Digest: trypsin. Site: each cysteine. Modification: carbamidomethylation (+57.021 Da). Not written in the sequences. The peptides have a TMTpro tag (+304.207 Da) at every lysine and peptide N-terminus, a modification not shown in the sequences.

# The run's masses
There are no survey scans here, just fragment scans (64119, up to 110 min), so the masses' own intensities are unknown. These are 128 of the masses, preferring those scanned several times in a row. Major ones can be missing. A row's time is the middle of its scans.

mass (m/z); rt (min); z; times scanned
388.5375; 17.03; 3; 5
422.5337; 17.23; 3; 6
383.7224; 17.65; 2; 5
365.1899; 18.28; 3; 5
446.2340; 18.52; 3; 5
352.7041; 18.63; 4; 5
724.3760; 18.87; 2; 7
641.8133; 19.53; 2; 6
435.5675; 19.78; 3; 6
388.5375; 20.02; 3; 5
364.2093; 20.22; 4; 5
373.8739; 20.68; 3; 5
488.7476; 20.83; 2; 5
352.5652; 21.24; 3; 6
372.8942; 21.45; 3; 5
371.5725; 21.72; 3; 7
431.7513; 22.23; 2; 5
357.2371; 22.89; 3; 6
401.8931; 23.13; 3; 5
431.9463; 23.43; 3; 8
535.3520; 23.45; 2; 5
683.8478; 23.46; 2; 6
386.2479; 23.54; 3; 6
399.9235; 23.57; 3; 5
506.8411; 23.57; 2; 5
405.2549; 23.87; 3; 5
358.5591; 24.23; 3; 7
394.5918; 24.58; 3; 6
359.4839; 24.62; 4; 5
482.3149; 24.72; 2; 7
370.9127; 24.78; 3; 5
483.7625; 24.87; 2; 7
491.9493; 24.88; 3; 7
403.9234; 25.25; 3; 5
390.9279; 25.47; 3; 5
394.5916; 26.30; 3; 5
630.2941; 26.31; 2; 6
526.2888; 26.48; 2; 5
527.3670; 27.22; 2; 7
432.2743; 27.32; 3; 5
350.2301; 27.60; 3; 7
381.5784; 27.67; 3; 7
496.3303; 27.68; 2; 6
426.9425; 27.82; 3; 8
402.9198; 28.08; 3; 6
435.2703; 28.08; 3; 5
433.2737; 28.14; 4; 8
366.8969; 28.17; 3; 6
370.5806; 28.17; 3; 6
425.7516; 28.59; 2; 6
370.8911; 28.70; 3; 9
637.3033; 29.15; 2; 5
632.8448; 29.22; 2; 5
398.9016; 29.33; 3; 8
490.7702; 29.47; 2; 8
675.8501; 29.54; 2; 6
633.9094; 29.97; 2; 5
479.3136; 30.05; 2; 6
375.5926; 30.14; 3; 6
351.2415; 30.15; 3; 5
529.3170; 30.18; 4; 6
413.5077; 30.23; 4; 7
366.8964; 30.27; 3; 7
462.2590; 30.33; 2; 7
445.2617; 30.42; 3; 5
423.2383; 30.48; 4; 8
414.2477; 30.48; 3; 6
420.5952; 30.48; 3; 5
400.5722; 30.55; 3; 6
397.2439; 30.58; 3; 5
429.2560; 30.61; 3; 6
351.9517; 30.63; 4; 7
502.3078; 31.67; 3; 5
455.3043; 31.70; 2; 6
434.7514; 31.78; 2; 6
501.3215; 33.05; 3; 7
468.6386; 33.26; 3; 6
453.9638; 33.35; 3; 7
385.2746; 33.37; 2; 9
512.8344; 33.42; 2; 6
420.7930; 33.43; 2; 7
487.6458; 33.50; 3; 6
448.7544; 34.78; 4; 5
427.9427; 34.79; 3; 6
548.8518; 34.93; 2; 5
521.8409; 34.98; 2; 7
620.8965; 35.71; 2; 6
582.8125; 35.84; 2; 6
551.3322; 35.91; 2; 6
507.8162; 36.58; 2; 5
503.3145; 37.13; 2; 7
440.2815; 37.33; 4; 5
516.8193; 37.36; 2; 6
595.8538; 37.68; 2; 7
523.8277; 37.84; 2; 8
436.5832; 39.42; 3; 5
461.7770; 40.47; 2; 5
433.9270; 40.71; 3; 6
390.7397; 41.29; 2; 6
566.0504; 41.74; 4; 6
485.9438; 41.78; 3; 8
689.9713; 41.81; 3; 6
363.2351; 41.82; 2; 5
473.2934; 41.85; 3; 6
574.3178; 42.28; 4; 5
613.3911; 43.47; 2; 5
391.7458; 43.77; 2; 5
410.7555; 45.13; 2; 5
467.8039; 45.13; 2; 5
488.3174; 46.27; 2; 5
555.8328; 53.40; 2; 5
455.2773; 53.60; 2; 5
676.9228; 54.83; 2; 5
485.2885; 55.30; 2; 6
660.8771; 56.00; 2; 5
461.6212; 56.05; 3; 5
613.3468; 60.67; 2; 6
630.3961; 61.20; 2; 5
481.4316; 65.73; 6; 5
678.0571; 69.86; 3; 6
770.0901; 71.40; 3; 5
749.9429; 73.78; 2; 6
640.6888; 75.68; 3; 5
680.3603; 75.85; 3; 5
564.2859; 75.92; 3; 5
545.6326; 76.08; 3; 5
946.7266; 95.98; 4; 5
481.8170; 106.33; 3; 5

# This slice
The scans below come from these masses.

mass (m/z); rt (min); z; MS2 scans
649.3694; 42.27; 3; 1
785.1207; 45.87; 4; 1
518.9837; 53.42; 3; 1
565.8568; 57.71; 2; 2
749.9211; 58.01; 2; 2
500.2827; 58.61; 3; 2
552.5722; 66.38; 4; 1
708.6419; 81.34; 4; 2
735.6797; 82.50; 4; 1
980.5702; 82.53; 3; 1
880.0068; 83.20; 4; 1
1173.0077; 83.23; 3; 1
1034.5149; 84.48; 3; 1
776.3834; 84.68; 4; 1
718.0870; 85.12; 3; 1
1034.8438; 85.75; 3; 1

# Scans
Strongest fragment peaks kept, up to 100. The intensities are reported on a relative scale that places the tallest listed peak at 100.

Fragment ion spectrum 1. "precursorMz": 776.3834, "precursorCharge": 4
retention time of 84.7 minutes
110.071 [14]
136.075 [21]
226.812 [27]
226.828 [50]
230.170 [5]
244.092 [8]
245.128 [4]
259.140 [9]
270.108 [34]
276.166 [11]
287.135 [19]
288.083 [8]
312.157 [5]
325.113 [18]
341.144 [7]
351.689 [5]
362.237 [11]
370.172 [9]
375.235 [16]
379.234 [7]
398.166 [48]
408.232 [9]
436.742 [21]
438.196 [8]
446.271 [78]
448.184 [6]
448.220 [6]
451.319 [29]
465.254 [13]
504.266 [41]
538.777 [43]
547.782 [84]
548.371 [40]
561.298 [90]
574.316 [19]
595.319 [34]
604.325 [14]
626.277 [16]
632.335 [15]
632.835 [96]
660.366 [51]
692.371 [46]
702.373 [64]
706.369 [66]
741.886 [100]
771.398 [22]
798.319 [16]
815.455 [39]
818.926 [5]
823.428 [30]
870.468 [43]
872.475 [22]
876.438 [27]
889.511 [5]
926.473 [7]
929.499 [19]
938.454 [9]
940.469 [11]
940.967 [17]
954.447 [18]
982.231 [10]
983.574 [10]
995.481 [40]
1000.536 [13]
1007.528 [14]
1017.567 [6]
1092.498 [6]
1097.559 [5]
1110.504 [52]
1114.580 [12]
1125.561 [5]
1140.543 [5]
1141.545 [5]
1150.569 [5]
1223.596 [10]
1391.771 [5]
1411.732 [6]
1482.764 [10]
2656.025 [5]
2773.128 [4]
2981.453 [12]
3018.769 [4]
Peak annotations:
741.886  b11 2+
632.835  b9 2+
561.298  y5
547.782  b7 2+
446.271  y4
706.369  b10 2+
1110.504  y10
660.366  y6
398.166  internal PGDQ
538.777  b7-H2O 2+
870.468  b5
504.266  b6 2+
995.481  y9
270.108  internal PGD
595.319  b8-H2O 2+
823.428  y7
876.438  b14 2+
771.398  b4
136.075  imm. Y
940.967  b15 2+ iso1
375.235  y3
626.277  internal PGDQLD
1007.528  b6
110.071  imm. H
604.325  b8 2+
276.166  y2
940.469  b15 2+
1223.596  y11
1482.764  b11
259.140  y2-NH3
938.454  y8
288.083  internal DGD
244.092  internal DQ
341.144  internal APGD
1411.732  b10
1092.498  y10-H2O
818.926  b13 2+
1140.543  b19 2+
Assignment: FDGFVHSIGFAPGDQLDGDYVN(+0.98)AVTR (99%)

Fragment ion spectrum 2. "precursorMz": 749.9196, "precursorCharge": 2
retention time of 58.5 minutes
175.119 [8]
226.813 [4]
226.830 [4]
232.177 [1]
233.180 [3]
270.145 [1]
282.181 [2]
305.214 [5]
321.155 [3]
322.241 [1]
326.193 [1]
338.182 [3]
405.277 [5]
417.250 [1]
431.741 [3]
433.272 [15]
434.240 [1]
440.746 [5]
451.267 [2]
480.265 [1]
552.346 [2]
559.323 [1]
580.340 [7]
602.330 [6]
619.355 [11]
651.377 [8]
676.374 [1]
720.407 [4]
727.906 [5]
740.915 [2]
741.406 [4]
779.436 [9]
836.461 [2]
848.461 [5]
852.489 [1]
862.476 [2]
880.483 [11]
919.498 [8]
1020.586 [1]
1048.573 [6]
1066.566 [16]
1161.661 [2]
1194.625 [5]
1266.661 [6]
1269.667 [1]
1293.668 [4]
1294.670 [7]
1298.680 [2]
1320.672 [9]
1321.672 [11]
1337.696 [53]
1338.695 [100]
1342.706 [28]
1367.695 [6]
Peak annotations:
1066.566  y9
433.272  b1
619.355  y5
880.483  b5
779.436  b4
175.119  y1
651.377  b3
919.498  y8
580.340  b2
602.330  y5-NH3
1048.573  b7
405.277  a1
305.214  cleaved tag
848.461  y7
741.406  precursor-NH3 2+
720.407  y6
321.155  y2-NH3
338.182  y2
1161.661  b8
552.346  a2
862.476  b5-H2O
740.915  precursor-H2O 2+
282.181  internal PAL
451.267  y3
852.489  a5
434.240  y3-NH3
270.145  internal TPA
Assignment: QFAQTPALYR (99%)

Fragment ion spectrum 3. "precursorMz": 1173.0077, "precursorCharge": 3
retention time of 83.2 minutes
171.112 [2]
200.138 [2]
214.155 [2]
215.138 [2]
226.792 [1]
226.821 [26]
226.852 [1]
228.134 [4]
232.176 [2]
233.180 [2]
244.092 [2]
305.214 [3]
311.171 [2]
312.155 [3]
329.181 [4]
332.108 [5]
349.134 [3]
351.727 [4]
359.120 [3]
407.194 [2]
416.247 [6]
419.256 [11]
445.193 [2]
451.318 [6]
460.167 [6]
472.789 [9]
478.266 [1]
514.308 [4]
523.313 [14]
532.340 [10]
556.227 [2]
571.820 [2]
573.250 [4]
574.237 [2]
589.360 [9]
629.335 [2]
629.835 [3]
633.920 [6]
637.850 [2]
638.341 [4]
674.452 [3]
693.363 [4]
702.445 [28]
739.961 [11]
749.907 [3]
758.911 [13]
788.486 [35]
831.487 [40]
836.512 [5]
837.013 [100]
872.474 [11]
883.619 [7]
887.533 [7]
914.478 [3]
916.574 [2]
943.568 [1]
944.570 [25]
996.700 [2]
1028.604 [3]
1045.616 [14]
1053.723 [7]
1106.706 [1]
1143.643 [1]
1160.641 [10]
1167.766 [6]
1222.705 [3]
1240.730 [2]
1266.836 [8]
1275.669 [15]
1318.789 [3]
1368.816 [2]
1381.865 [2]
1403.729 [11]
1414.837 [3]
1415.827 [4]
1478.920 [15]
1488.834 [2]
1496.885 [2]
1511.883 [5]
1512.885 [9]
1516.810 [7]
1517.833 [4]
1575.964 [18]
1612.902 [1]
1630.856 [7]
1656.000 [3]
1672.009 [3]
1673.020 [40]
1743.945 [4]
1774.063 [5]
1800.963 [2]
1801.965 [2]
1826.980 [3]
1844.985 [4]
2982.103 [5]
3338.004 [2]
Peak annotations:
837.013  y10 2+
1673.020  y10
831.487  b5
788.486  y9 2+
702.445  b4
944.570  b6
1575.964  y9
1275.669  b9
1478.920  y8
1045.616  b7
1403.729  b10
739.961  y8 2+
419.256  b1
1160.641  b8
532.340  b2
589.360  b3
1266.836  y6
1630.856  b12
887.533  y11 2+
883.619  y2
1053.723  y4
1516.810  b11
633.920  y6 2+
460.167  internal TDDQ
1167.766  y5
451.318  y1
1774.063  y11
332.108  internal TDD
1844.985  b14
1743.945  b13
329.181  internal NIT
228.134  internal LN
312.155  internal PDV
305.214  cleaved tag
674.452  a4
1826.980  b14-H2O
1656.000  y10-NH3
359.120  internal DDQ
407.194  internal PPPD
445.193  internal LTDD
311.171  internal NIT-H2O
996.700  y3
215.138  internal LT
244.092  internal DQ
200.138  internal LN-CO
1381.865  y7
171.112  internal LG
916.574  a6
Assignment: NLGIELTDDQLNITPPPDVNGLKK (99%)

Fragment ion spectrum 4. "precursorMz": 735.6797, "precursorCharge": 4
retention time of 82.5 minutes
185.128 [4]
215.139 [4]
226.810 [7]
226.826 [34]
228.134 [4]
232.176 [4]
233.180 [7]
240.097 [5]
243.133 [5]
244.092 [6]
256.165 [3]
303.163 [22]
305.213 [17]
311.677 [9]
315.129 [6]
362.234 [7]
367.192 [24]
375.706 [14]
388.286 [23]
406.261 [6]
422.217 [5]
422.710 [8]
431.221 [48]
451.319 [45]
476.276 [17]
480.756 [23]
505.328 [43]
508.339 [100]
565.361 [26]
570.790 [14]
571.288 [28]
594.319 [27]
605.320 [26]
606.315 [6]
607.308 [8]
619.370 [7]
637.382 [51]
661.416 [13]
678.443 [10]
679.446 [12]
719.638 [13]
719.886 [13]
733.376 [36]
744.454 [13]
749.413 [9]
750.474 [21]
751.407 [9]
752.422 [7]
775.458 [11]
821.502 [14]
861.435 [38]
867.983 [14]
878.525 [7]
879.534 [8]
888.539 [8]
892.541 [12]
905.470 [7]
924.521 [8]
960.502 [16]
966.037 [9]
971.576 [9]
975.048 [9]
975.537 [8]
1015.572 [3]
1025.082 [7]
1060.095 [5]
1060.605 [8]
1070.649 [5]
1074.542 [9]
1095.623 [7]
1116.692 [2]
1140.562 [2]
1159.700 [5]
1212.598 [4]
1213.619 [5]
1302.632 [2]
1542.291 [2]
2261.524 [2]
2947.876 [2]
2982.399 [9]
Peak annotations:
508.339  y2
637.382  y3
451.319  y1
861.435  b5
733.376  b4
605.320  b3
476.276  b2
305.213  cleaved tag
960.502  b6
867.983  b10 2+
821.502  y5
661.416  internal LDK
892.541  y6
775.458  internal NLDK
975.048  b12 2+
1074.542  b7
966.037  b12-H2O 2+
924.521  b11 2+
1060.605  b14 2+ iso1
619.370  y3-H2O
1095.623  b15 2+
362.234  b1
244.092  internal NE
1060.095  b14 2+
243.133  internal LE
185.128  internal AL
215.139  internal LT
228.134  internal QV
1015.572  b13-H2O 2+
256.165  internal AAL
Assignment: GNEQQVNLDKLTVAALEGK (99%)

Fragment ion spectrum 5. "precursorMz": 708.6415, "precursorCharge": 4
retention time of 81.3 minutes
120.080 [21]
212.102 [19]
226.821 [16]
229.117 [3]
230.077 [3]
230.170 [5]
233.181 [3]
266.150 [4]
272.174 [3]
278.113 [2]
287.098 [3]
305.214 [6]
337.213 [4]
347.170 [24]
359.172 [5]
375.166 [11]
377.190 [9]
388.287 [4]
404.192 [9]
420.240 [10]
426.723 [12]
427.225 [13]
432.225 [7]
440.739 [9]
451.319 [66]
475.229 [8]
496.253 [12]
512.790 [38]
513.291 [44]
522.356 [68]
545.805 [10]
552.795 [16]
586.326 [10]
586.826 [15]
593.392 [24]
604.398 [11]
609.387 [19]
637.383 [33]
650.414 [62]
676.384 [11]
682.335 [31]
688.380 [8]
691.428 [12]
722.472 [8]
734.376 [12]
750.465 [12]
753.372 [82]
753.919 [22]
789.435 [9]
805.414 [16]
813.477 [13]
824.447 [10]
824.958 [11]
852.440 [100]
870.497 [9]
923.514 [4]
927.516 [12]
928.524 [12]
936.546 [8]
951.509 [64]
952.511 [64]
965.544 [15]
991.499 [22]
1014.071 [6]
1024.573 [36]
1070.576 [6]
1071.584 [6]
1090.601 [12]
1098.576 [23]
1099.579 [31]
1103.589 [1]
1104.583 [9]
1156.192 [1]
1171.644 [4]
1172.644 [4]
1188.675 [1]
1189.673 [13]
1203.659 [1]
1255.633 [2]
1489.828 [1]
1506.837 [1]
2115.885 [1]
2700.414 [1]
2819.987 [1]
Peak annotations:
753.919  y13 2+
609.387  y5-NH3
805.414  b4
965.544  y18 2+
734.376  b3
824.958  y15 2+
676.384  y19 3+
789.435  y14 2+
1014.071  y19 2+
305.214  cleaved tag
1506.837  y13
Assignment: WNEAPPALAAPALNLNEEVRPVR (90%)
Another precursor seems to contribute: DFDAVVFPGGYGAAK, 3+, precursor 708.05. Ions: y1 451.319, y2 522.356, y3 593.392, y4 650.414, b3 682.335, b4 753.372, y5 813.477, b5 852.440, y6 870.497, y7 927.516, b6 951.509, y8 1024.573, b7 1098.576, y9 1171.644

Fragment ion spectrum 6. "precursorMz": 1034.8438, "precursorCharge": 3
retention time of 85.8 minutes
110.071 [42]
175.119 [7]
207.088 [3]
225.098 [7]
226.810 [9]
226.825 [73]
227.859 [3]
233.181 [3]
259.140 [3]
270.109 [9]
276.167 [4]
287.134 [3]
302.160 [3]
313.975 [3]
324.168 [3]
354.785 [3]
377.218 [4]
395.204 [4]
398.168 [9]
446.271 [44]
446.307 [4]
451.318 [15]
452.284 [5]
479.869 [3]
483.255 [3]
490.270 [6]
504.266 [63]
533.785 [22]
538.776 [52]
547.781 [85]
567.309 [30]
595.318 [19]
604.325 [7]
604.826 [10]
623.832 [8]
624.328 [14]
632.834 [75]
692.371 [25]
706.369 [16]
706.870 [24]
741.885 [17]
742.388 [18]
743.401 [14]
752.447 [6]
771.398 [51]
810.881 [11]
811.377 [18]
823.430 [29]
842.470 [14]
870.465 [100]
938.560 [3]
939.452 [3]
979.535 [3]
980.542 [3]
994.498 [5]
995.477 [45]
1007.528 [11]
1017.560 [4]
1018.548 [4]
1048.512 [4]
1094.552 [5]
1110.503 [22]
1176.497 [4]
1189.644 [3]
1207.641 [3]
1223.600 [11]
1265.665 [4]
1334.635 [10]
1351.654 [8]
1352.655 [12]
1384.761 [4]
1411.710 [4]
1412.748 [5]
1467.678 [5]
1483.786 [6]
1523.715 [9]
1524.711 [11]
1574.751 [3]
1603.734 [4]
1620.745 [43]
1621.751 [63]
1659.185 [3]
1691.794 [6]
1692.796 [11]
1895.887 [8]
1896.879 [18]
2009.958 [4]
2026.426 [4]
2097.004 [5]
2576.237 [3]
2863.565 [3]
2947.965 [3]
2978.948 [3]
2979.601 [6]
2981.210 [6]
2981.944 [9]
The same neutral mass as scan 1, in a different charge state. Shared peaks include scan 1's b10 2+, b11 2+, y2, y4, y7, y9, y10 and y11.
Peak annotations:
870.465  b5
547.781  b7 2+
632.834  b9 2+
1621.751  y15 iso1
504.266  b6 2+
538.776  b7-H2O 2+
771.398  b4
995.477  y9
446.271  y4
1620.745  y15
110.071  imm. H
567.309  b2
823.430  y7
706.870  b10 2+ iso1
1110.503  y10
595.318  b8-H2O 2+
742.388  b11 2+ iso1
1896.879  y18 iso1
811.377  y15 2+ iso1
741.885  b11 2+
706.369  b10 2+
624.328  b3
842.470  a5
743.401  a4
1352.655  y12 iso1
810.881  y15 2+
1692.796  y16 iso1
1223.600  y11
1524.711  y14 iso1
1007.528  b6
1334.635  y12-NH3
604.826  b8 2+ iso1
270.109  internal PGD
1523.715  y14
398.168  internal PGDQ
1895.887  y18
623.832  b9-H2O 2+
1351.654  y12
604.325  b8 2+
175.119  y1
225.098  internal HS
1691.794  y16
452.284  b1
1094.552  b7
1603.734  y15-NH3
1411.710  b10
276.167  y2
395.204  internal HSIG
1048.512  y20 2+
980.542  a6 iso1
207.088  internal HS-H2O
979.535  a6
259.140  y2-NH3
1207.641  b8
324.168  internal VHS
1189.644  b8-H2O
Assignment: FDGFVHSIGFAPGDQLDGDYVN(+0.98)AVTR (98%)

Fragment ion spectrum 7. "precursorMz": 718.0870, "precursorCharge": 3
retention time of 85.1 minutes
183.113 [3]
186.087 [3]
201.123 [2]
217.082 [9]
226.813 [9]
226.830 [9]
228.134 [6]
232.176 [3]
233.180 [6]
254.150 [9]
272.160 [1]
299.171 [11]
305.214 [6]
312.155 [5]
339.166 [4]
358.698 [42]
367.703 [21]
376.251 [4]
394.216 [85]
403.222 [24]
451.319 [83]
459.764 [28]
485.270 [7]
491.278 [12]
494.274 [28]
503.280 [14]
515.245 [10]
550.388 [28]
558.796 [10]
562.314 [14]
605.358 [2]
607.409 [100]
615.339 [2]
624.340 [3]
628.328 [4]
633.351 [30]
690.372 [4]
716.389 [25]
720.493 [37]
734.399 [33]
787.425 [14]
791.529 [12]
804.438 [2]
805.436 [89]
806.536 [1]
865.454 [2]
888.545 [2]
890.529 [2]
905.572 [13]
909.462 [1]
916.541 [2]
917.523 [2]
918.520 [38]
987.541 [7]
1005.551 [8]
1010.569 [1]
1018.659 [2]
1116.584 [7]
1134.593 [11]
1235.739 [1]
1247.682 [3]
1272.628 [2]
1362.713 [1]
Peak annotations:
607.409  y3
805.436  b6
451.319  y1
918.520  b7
720.493  y4
734.399  b5
633.351  b4
550.388  y2
716.389  b5-H2O
787.425  b6-H2O
562.314  b3
905.572  y6
491.278  b2
791.529  y5
1134.593  b9
299.171  internal LNA
254.150  internal AIS-H2O
217.082  internal SE
1005.551  b8
987.541  b8-H2O
1116.584  b9-H2O
228.134  internal LN
305.214  cleaved tag
376.251  b1
186.087  internal NA
1247.682  b10
183.113  internal IS-H2O
890.529  a7
888.545  y6-NH3
201.123  internal IS
605.358  a4
615.339  b4-H2O
1018.659  y7
272.160  internal AIS
Assignment: ADAATAISELNALGVK (99%)

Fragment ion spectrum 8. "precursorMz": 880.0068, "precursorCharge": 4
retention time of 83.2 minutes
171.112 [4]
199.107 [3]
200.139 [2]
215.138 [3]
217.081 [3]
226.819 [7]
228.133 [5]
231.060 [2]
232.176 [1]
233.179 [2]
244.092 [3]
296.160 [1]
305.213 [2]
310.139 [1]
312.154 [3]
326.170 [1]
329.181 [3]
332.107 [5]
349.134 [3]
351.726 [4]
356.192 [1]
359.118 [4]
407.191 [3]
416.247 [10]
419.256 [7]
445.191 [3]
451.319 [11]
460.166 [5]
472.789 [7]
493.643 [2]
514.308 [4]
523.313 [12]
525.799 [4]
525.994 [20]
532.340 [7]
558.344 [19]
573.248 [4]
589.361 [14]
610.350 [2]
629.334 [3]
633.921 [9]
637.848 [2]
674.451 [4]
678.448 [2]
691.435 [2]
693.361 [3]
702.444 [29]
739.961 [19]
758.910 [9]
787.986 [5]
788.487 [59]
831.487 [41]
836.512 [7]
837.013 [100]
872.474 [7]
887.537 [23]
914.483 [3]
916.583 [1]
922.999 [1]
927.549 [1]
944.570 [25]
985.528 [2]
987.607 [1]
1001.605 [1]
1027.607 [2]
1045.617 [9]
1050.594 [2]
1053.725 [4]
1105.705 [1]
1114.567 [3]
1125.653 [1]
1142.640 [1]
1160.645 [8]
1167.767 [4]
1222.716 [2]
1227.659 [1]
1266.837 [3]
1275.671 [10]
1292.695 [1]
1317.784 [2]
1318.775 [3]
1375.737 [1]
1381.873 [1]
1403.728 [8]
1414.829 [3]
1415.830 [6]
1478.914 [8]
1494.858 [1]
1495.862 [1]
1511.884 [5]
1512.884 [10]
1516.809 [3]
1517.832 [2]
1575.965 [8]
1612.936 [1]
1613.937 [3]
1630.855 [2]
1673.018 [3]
Same neutral mass as scan 3, at another charge and at about the same time. Recurring here: scan 3's y7, y8, y8 2+, y9, y9 2+, y10, y10 2+ and y11 2+.
Peak annotations:
837.013  y10 2+
788.487  y9 2+
831.487  b5
702.444  b4
944.570  b6
887.537  y11 2+
525.994  y9 3+
558.344  y10 3+
739.961  y8 2+
589.361  b3
451.319  y1
1275.671  b9
1045.617  b7
633.921  y6 2+
1575.965  y9
1403.728  b10
1478.914  y8
1160.645  b8
532.340  b2
419.256  b1
460.166  internal TDDQ
228.133  internal LN
332.107  internal TDD
1053.725  y4
171.112  internal LG
1167.767  y5
674.451  a4
359.118  internal DDQ
1673.018  y10
312.154  internal PDV
1516.809  b11
329.181  internal NIT
445.191  internal LTDD
407.191  internal PPPD
215.138  internal LT
1266.837  y6
217.081  internal TD
199.107  internal TP
244.092  internal DQ
493.643  y8 3+
200.139  internal LN-CO
1027.607  b7-H2O
305.213  cleaved tag
691.435  y7 2+
1630.855  b12
231.060  internal DD
1381.873  y7
310.139  internal PPD
356.192  internal QLN
927.549  b6-NH3
296.160  internal TPP
1375.737  a10
1142.640  b8-H2O
Assignment: NLGIELTDDQLNITPPPDVNGLKK (99%)

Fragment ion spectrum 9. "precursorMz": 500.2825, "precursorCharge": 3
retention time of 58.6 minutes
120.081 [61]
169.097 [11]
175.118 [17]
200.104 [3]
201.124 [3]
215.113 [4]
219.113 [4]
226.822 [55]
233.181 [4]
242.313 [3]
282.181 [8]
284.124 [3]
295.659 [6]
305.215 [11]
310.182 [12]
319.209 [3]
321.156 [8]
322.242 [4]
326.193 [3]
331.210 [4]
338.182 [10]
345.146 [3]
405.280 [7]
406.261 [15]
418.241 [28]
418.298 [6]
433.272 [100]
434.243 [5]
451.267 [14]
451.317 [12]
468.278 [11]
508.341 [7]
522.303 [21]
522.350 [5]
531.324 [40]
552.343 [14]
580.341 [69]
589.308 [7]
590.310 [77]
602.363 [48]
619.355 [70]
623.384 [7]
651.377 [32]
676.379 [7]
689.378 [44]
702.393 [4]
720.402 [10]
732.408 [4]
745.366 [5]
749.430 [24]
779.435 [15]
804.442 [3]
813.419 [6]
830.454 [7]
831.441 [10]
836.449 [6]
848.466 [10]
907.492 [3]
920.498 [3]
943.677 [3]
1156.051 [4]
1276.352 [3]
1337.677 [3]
The same neutral mass as scan 2, at another charge and at about the same time. The peaks in common include that scan's b3, b4, y1, y2, y3, y5, y6 and y7.
Peak annotations:
433.272  b1
619.355  y5
580.341  b2
120.081  imm. F
651.377  b3
522.303  y4
175.118  y1
779.435  b4
451.267  y3
552.343  a2
310.182  y5 2+
169.097  internal PA
305.215  cleaved tag
338.182  y2
720.402  y6
831.441  y7-NH3
848.466  y7
321.156  y2-NH3
282.181  internal PAL
623.384  a3
405.280  a1
830.454  y7-H2O
434.243  y3-NH3
702.393  y6-H2O
219.113  internal FA
200.104  internal AQ
Assignment: QFAQTPALYR (99%)

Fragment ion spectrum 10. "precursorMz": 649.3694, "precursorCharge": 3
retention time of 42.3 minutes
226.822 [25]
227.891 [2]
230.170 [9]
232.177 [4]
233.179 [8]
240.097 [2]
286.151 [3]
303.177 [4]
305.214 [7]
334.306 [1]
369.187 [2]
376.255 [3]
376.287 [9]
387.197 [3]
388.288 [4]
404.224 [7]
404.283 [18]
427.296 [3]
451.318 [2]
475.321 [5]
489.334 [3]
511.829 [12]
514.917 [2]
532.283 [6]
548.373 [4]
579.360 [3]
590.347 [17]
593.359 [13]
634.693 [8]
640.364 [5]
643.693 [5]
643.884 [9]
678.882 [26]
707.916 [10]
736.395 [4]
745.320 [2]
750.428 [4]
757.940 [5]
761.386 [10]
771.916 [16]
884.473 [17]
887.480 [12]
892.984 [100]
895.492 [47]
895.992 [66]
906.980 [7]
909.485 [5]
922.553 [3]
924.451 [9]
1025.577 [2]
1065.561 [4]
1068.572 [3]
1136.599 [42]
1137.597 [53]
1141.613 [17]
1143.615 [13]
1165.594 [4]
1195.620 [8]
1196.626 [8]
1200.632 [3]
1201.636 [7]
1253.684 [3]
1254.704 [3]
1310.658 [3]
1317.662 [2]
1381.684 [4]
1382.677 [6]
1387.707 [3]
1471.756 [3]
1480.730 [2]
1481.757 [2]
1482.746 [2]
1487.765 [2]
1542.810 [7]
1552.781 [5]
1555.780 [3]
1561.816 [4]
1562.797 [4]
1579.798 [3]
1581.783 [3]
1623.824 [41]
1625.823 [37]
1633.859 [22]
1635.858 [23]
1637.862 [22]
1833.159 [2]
Peak annotations:
678.882  y8 2+
404.283  b1
590.347  b3
771.916  y10 2+
593.359  b5 2+
511.829  b4 2+
761.386  y6
707.916  b7 2+
924.451  y7
376.287  a1
643.884  b6 2+
305.214  cleaved tag
404.224  y3
1542.810  y10
532.283  y4
643.693  precursor-NH3 3+
475.321  b2
303.177  y2
736.395  y9 2+
387.197  y3-NH3
286.151  y2-NH3
Assignment: VADKYTQQTQR (99%)

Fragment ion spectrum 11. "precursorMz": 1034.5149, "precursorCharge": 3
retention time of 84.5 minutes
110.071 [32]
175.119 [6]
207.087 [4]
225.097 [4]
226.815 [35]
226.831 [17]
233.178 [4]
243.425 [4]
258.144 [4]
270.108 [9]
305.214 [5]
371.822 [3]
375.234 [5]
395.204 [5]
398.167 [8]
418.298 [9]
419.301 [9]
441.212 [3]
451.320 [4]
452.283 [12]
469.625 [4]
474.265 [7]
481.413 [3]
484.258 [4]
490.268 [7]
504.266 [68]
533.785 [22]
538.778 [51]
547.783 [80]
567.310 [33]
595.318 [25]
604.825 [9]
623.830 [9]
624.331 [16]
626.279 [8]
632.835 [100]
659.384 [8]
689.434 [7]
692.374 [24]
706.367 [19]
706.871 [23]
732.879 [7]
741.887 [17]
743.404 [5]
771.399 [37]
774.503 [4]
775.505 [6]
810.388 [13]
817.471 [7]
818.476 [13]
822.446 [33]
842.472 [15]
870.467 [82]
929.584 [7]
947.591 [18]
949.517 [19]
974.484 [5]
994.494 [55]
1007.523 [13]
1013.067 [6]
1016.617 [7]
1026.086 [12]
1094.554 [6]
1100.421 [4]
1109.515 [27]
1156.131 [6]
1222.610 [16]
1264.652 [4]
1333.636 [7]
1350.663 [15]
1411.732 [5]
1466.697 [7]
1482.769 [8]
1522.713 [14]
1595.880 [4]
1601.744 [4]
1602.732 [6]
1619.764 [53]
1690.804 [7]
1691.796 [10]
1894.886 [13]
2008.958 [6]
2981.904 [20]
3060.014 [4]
Relative to scan 1, the neutral mass is about 0.98 Da lighter. Recurring here: that scan's b6 2+, b7 2+, b9 2+, b10, b10 2+, b11, b11 2+ and y3. Moved by the same mass: that scan's y6 to 659.384, y7 to 822.446, y9 to 994.494, y10 to 1109.515, y11 to 1222.610.
Peak annotations:
632.835  b9 2+
870.467  b5
547.783  b7 2+
504.266  b6 2+
994.494  y9
1619.764  y15
538.778  b7-H2O 2+
771.399  b4
822.446  y7
567.310  b2
110.071  imm. H
1109.515  y10
595.318  b8-H2O 2+
706.871  b10 2+ iso1
706.367  b10 2+
741.887  b11 2+
624.331  b3
1222.610  y11
842.472  a5
1350.663  y12
1522.713  y14
810.388  y15 2+
1007.523  b6
1894.886  y18
452.283  b1
1691.796  y16 iso1
623.830  b9-H2O 2+
270.108  internal PGD
659.384  y6
398.167  internal PGDQ
626.279  internal PGDQLD
1482.769  b11
1333.636  y12-NH3
732.879  b11-H2O 2+
1690.804  y16
1094.554  b7
1602.732  y15-NH3
175.119  y1
1411.732  b10
743.404  a4
305.214  cleaved tag
395.204  internal HSIG
375.234  y3
225.097  internal HS
258.144  internal SIG
1601.744  y15-H2O
1264.652  b9
207.087  internal HS-H2O
Assignment: FDGFVHSIGFAPGDQLDGDYVNAVTR (99%)

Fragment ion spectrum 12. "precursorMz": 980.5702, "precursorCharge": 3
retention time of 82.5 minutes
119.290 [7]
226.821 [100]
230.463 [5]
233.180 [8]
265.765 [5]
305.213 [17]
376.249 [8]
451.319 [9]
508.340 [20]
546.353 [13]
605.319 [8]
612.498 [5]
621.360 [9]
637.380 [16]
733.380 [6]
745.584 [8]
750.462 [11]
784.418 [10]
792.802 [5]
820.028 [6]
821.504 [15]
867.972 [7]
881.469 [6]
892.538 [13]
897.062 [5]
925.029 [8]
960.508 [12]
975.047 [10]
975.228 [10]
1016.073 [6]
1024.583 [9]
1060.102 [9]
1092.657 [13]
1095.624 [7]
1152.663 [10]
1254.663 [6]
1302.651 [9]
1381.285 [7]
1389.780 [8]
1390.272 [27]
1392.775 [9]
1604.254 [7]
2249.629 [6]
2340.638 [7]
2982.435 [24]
Same neutral mass as scan 4, in a different charge state and at about the same time. Shared peaks include scan 4's b12 2+, b14 2+, b15 2+, y1, y2, y3, y5 and y6.
Peak annotations:
508.340  y2
305.213  cleaved tag
637.380  y3
821.504  y5
1092.657  y8
892.538  y6
960.508  b6
750.462  y4
975.047  b12 2+
451.319  y1
1024.583  b13 2+
1302.651  b9
1060.102  b14 2+
605.319  b3
867.972  b10 2+
1095.624  b15 2+
733.380  b4
1016.073  b13-NH3 2+
Assignment: GNEQQVNLDKLTVAALEGK (99%)

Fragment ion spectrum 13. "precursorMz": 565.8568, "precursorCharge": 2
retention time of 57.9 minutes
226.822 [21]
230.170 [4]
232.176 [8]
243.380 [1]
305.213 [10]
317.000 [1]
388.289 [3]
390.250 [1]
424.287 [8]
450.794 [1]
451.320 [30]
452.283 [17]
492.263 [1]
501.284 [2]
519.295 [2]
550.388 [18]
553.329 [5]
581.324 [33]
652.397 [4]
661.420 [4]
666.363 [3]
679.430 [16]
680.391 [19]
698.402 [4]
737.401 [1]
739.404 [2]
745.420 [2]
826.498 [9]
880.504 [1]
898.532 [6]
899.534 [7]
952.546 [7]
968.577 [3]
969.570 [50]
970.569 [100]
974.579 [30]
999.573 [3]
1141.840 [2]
Peak annotations: -
Assignment: unknown

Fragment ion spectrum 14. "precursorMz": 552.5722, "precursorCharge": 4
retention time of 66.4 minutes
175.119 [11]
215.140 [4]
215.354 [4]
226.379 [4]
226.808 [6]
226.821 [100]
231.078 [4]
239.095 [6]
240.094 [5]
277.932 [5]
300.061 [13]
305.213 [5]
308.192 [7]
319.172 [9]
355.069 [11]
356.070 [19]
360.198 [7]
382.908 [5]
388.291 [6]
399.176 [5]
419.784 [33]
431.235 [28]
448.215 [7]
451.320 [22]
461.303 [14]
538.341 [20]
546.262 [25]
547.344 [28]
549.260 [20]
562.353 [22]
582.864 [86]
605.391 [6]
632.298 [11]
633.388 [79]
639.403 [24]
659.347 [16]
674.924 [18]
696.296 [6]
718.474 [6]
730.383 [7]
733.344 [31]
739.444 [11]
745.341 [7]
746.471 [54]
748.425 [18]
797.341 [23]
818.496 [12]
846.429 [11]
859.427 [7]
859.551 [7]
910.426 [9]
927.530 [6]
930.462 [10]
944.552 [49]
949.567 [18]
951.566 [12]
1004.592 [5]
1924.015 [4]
Peak annotations:
582.864  b6 2+
419.784  b2 2+
431.235  y4
547.344  b5 2+
546.262  y5
639.403  b7 2+
538.341  b5-H2O 2+
674.924  b8 2+
659.347  y6
739.444  b9 2+
175.119  y1
930.462  y9
360.198  y3
730.383  y7
859.427  y8
305.213  cleaved tag
Assignment: TKPASAIAEAIDAGQR (99%)
Another precursor seems to contribute: GVTAIITM(+15.99)TESGR, 3+, precursor 552.64. Ions: y3 319.172, y4 448.215, b2 461.303, y5 549.260, b3 562.353, b4 633.388, y6 696.296, b5 746.471, y7 797.341, b6 859.551, y8 910.426

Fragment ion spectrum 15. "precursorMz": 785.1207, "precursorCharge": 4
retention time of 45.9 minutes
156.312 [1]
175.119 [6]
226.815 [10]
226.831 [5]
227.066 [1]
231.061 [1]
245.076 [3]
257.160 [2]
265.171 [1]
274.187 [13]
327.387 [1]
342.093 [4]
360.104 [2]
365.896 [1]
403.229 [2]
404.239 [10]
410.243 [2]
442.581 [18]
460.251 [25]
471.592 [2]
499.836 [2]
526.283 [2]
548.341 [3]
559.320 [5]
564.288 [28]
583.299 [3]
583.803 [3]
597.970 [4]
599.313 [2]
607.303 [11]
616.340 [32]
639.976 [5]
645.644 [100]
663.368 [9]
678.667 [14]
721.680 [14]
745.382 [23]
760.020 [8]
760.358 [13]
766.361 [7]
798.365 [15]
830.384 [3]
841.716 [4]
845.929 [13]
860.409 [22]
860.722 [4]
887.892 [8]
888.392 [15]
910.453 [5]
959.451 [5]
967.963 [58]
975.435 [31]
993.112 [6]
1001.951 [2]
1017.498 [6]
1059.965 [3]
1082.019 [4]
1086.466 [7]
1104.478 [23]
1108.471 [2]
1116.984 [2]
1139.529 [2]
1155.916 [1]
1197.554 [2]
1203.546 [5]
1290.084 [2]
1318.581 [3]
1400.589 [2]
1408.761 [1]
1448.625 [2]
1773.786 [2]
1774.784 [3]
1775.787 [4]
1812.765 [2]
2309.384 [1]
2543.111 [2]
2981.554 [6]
Peak annotations:
645.644  b11 3+
967.963  b11 2+
616.340  y6
975.435  y9
564.288  b9 3+
460.251  y4
745.382  y7
1104.478  y10
860.409  y8
442.581  b6 3+
798.365  b15 3+
721.680  b13 3+
678.667  b12 3+
274.187  y2
845.929  b9 2+
760.358  b14 3+ iso1
607.303  b10 3+
404.239  b5 3+
663.368  b6 2+
760.020  b14 3+
1086.466  y10-H2O
1017.498  b12 2+
175.119  y1
559.320  y5
1203.546  y11
910.453  b10 2+
959.451  b11-NH3 2+
1082.019  b13 2+
342.093  internal DED-H2O
548.341  b4 2+
1318.581  y12
245.076  internal DE
1139.529  b14 2+
1290.084  b17 2+
257.160  y2-NH3
403.229  y3
471.592  b7 3+
360.104  internal DED
599.313  y6-NH3
365.896  b4 3+
231.061  internal DD
227.066  internal DE-H2O
Assignment: SKRDDDSYDEDVEDDEGVGEVR (99%)

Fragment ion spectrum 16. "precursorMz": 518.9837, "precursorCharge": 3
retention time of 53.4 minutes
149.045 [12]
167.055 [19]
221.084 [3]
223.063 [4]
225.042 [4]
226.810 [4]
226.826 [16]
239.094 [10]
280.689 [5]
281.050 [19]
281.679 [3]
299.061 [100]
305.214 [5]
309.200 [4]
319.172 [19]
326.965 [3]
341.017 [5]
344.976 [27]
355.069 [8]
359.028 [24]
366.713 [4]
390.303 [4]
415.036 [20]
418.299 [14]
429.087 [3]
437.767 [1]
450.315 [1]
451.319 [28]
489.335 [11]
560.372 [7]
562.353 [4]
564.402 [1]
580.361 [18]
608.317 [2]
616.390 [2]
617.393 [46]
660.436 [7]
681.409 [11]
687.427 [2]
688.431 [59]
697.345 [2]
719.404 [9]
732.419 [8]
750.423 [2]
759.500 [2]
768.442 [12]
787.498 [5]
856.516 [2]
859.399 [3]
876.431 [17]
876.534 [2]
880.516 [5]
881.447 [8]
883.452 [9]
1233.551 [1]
Peak annotations:
688.431  b5
617.393  b4
451.319  y1
580.361  y2
418.299  b1
768.442  y4
489.335  b2
681.409  y3
660.436  a5
560.372  b3
787.498  b6
305.214  cleaved tag
390.303  a1
562.353  y2-H2O
281.679  y2-H2O 2+
856.516  b7-H2O
750.423  y4-H2O
759.500  a6
Assignment: LAAGAVSTEK (98%)

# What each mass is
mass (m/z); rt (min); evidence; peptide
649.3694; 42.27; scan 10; VADKYTQQTQR
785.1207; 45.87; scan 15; SKRDDDSYDEDVEDDEGVGEVR
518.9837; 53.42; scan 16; LAAGAVSTEK
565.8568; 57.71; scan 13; unknown
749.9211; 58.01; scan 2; QFAQTPALYR
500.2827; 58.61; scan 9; QFAQTPALYR
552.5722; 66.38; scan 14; TKPASAIAEAIDAGQR
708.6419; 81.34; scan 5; WNEAPPALAAPALNLNEEVRPVR
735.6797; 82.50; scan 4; GNEQQVNLDKLTVAALEGK
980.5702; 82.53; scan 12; GNEQQVNLDKLTVAALEGK
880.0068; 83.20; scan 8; NLGIELTDDQLNITPPPDVNGLKK
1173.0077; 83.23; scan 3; NLGIELTDDQLNITPPPDVNGLKK
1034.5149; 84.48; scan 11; FDGFVHSIGFAPGDQLDGDYVNAVTR
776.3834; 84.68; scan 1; FDGFVHSIGFAPGDQLDGDYVN(+0.98)AVTR
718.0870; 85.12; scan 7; ADAATAISELNALGVK
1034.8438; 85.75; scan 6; FDGFVHSIGFAPGDQLDGDYVN(+0.98)AVTR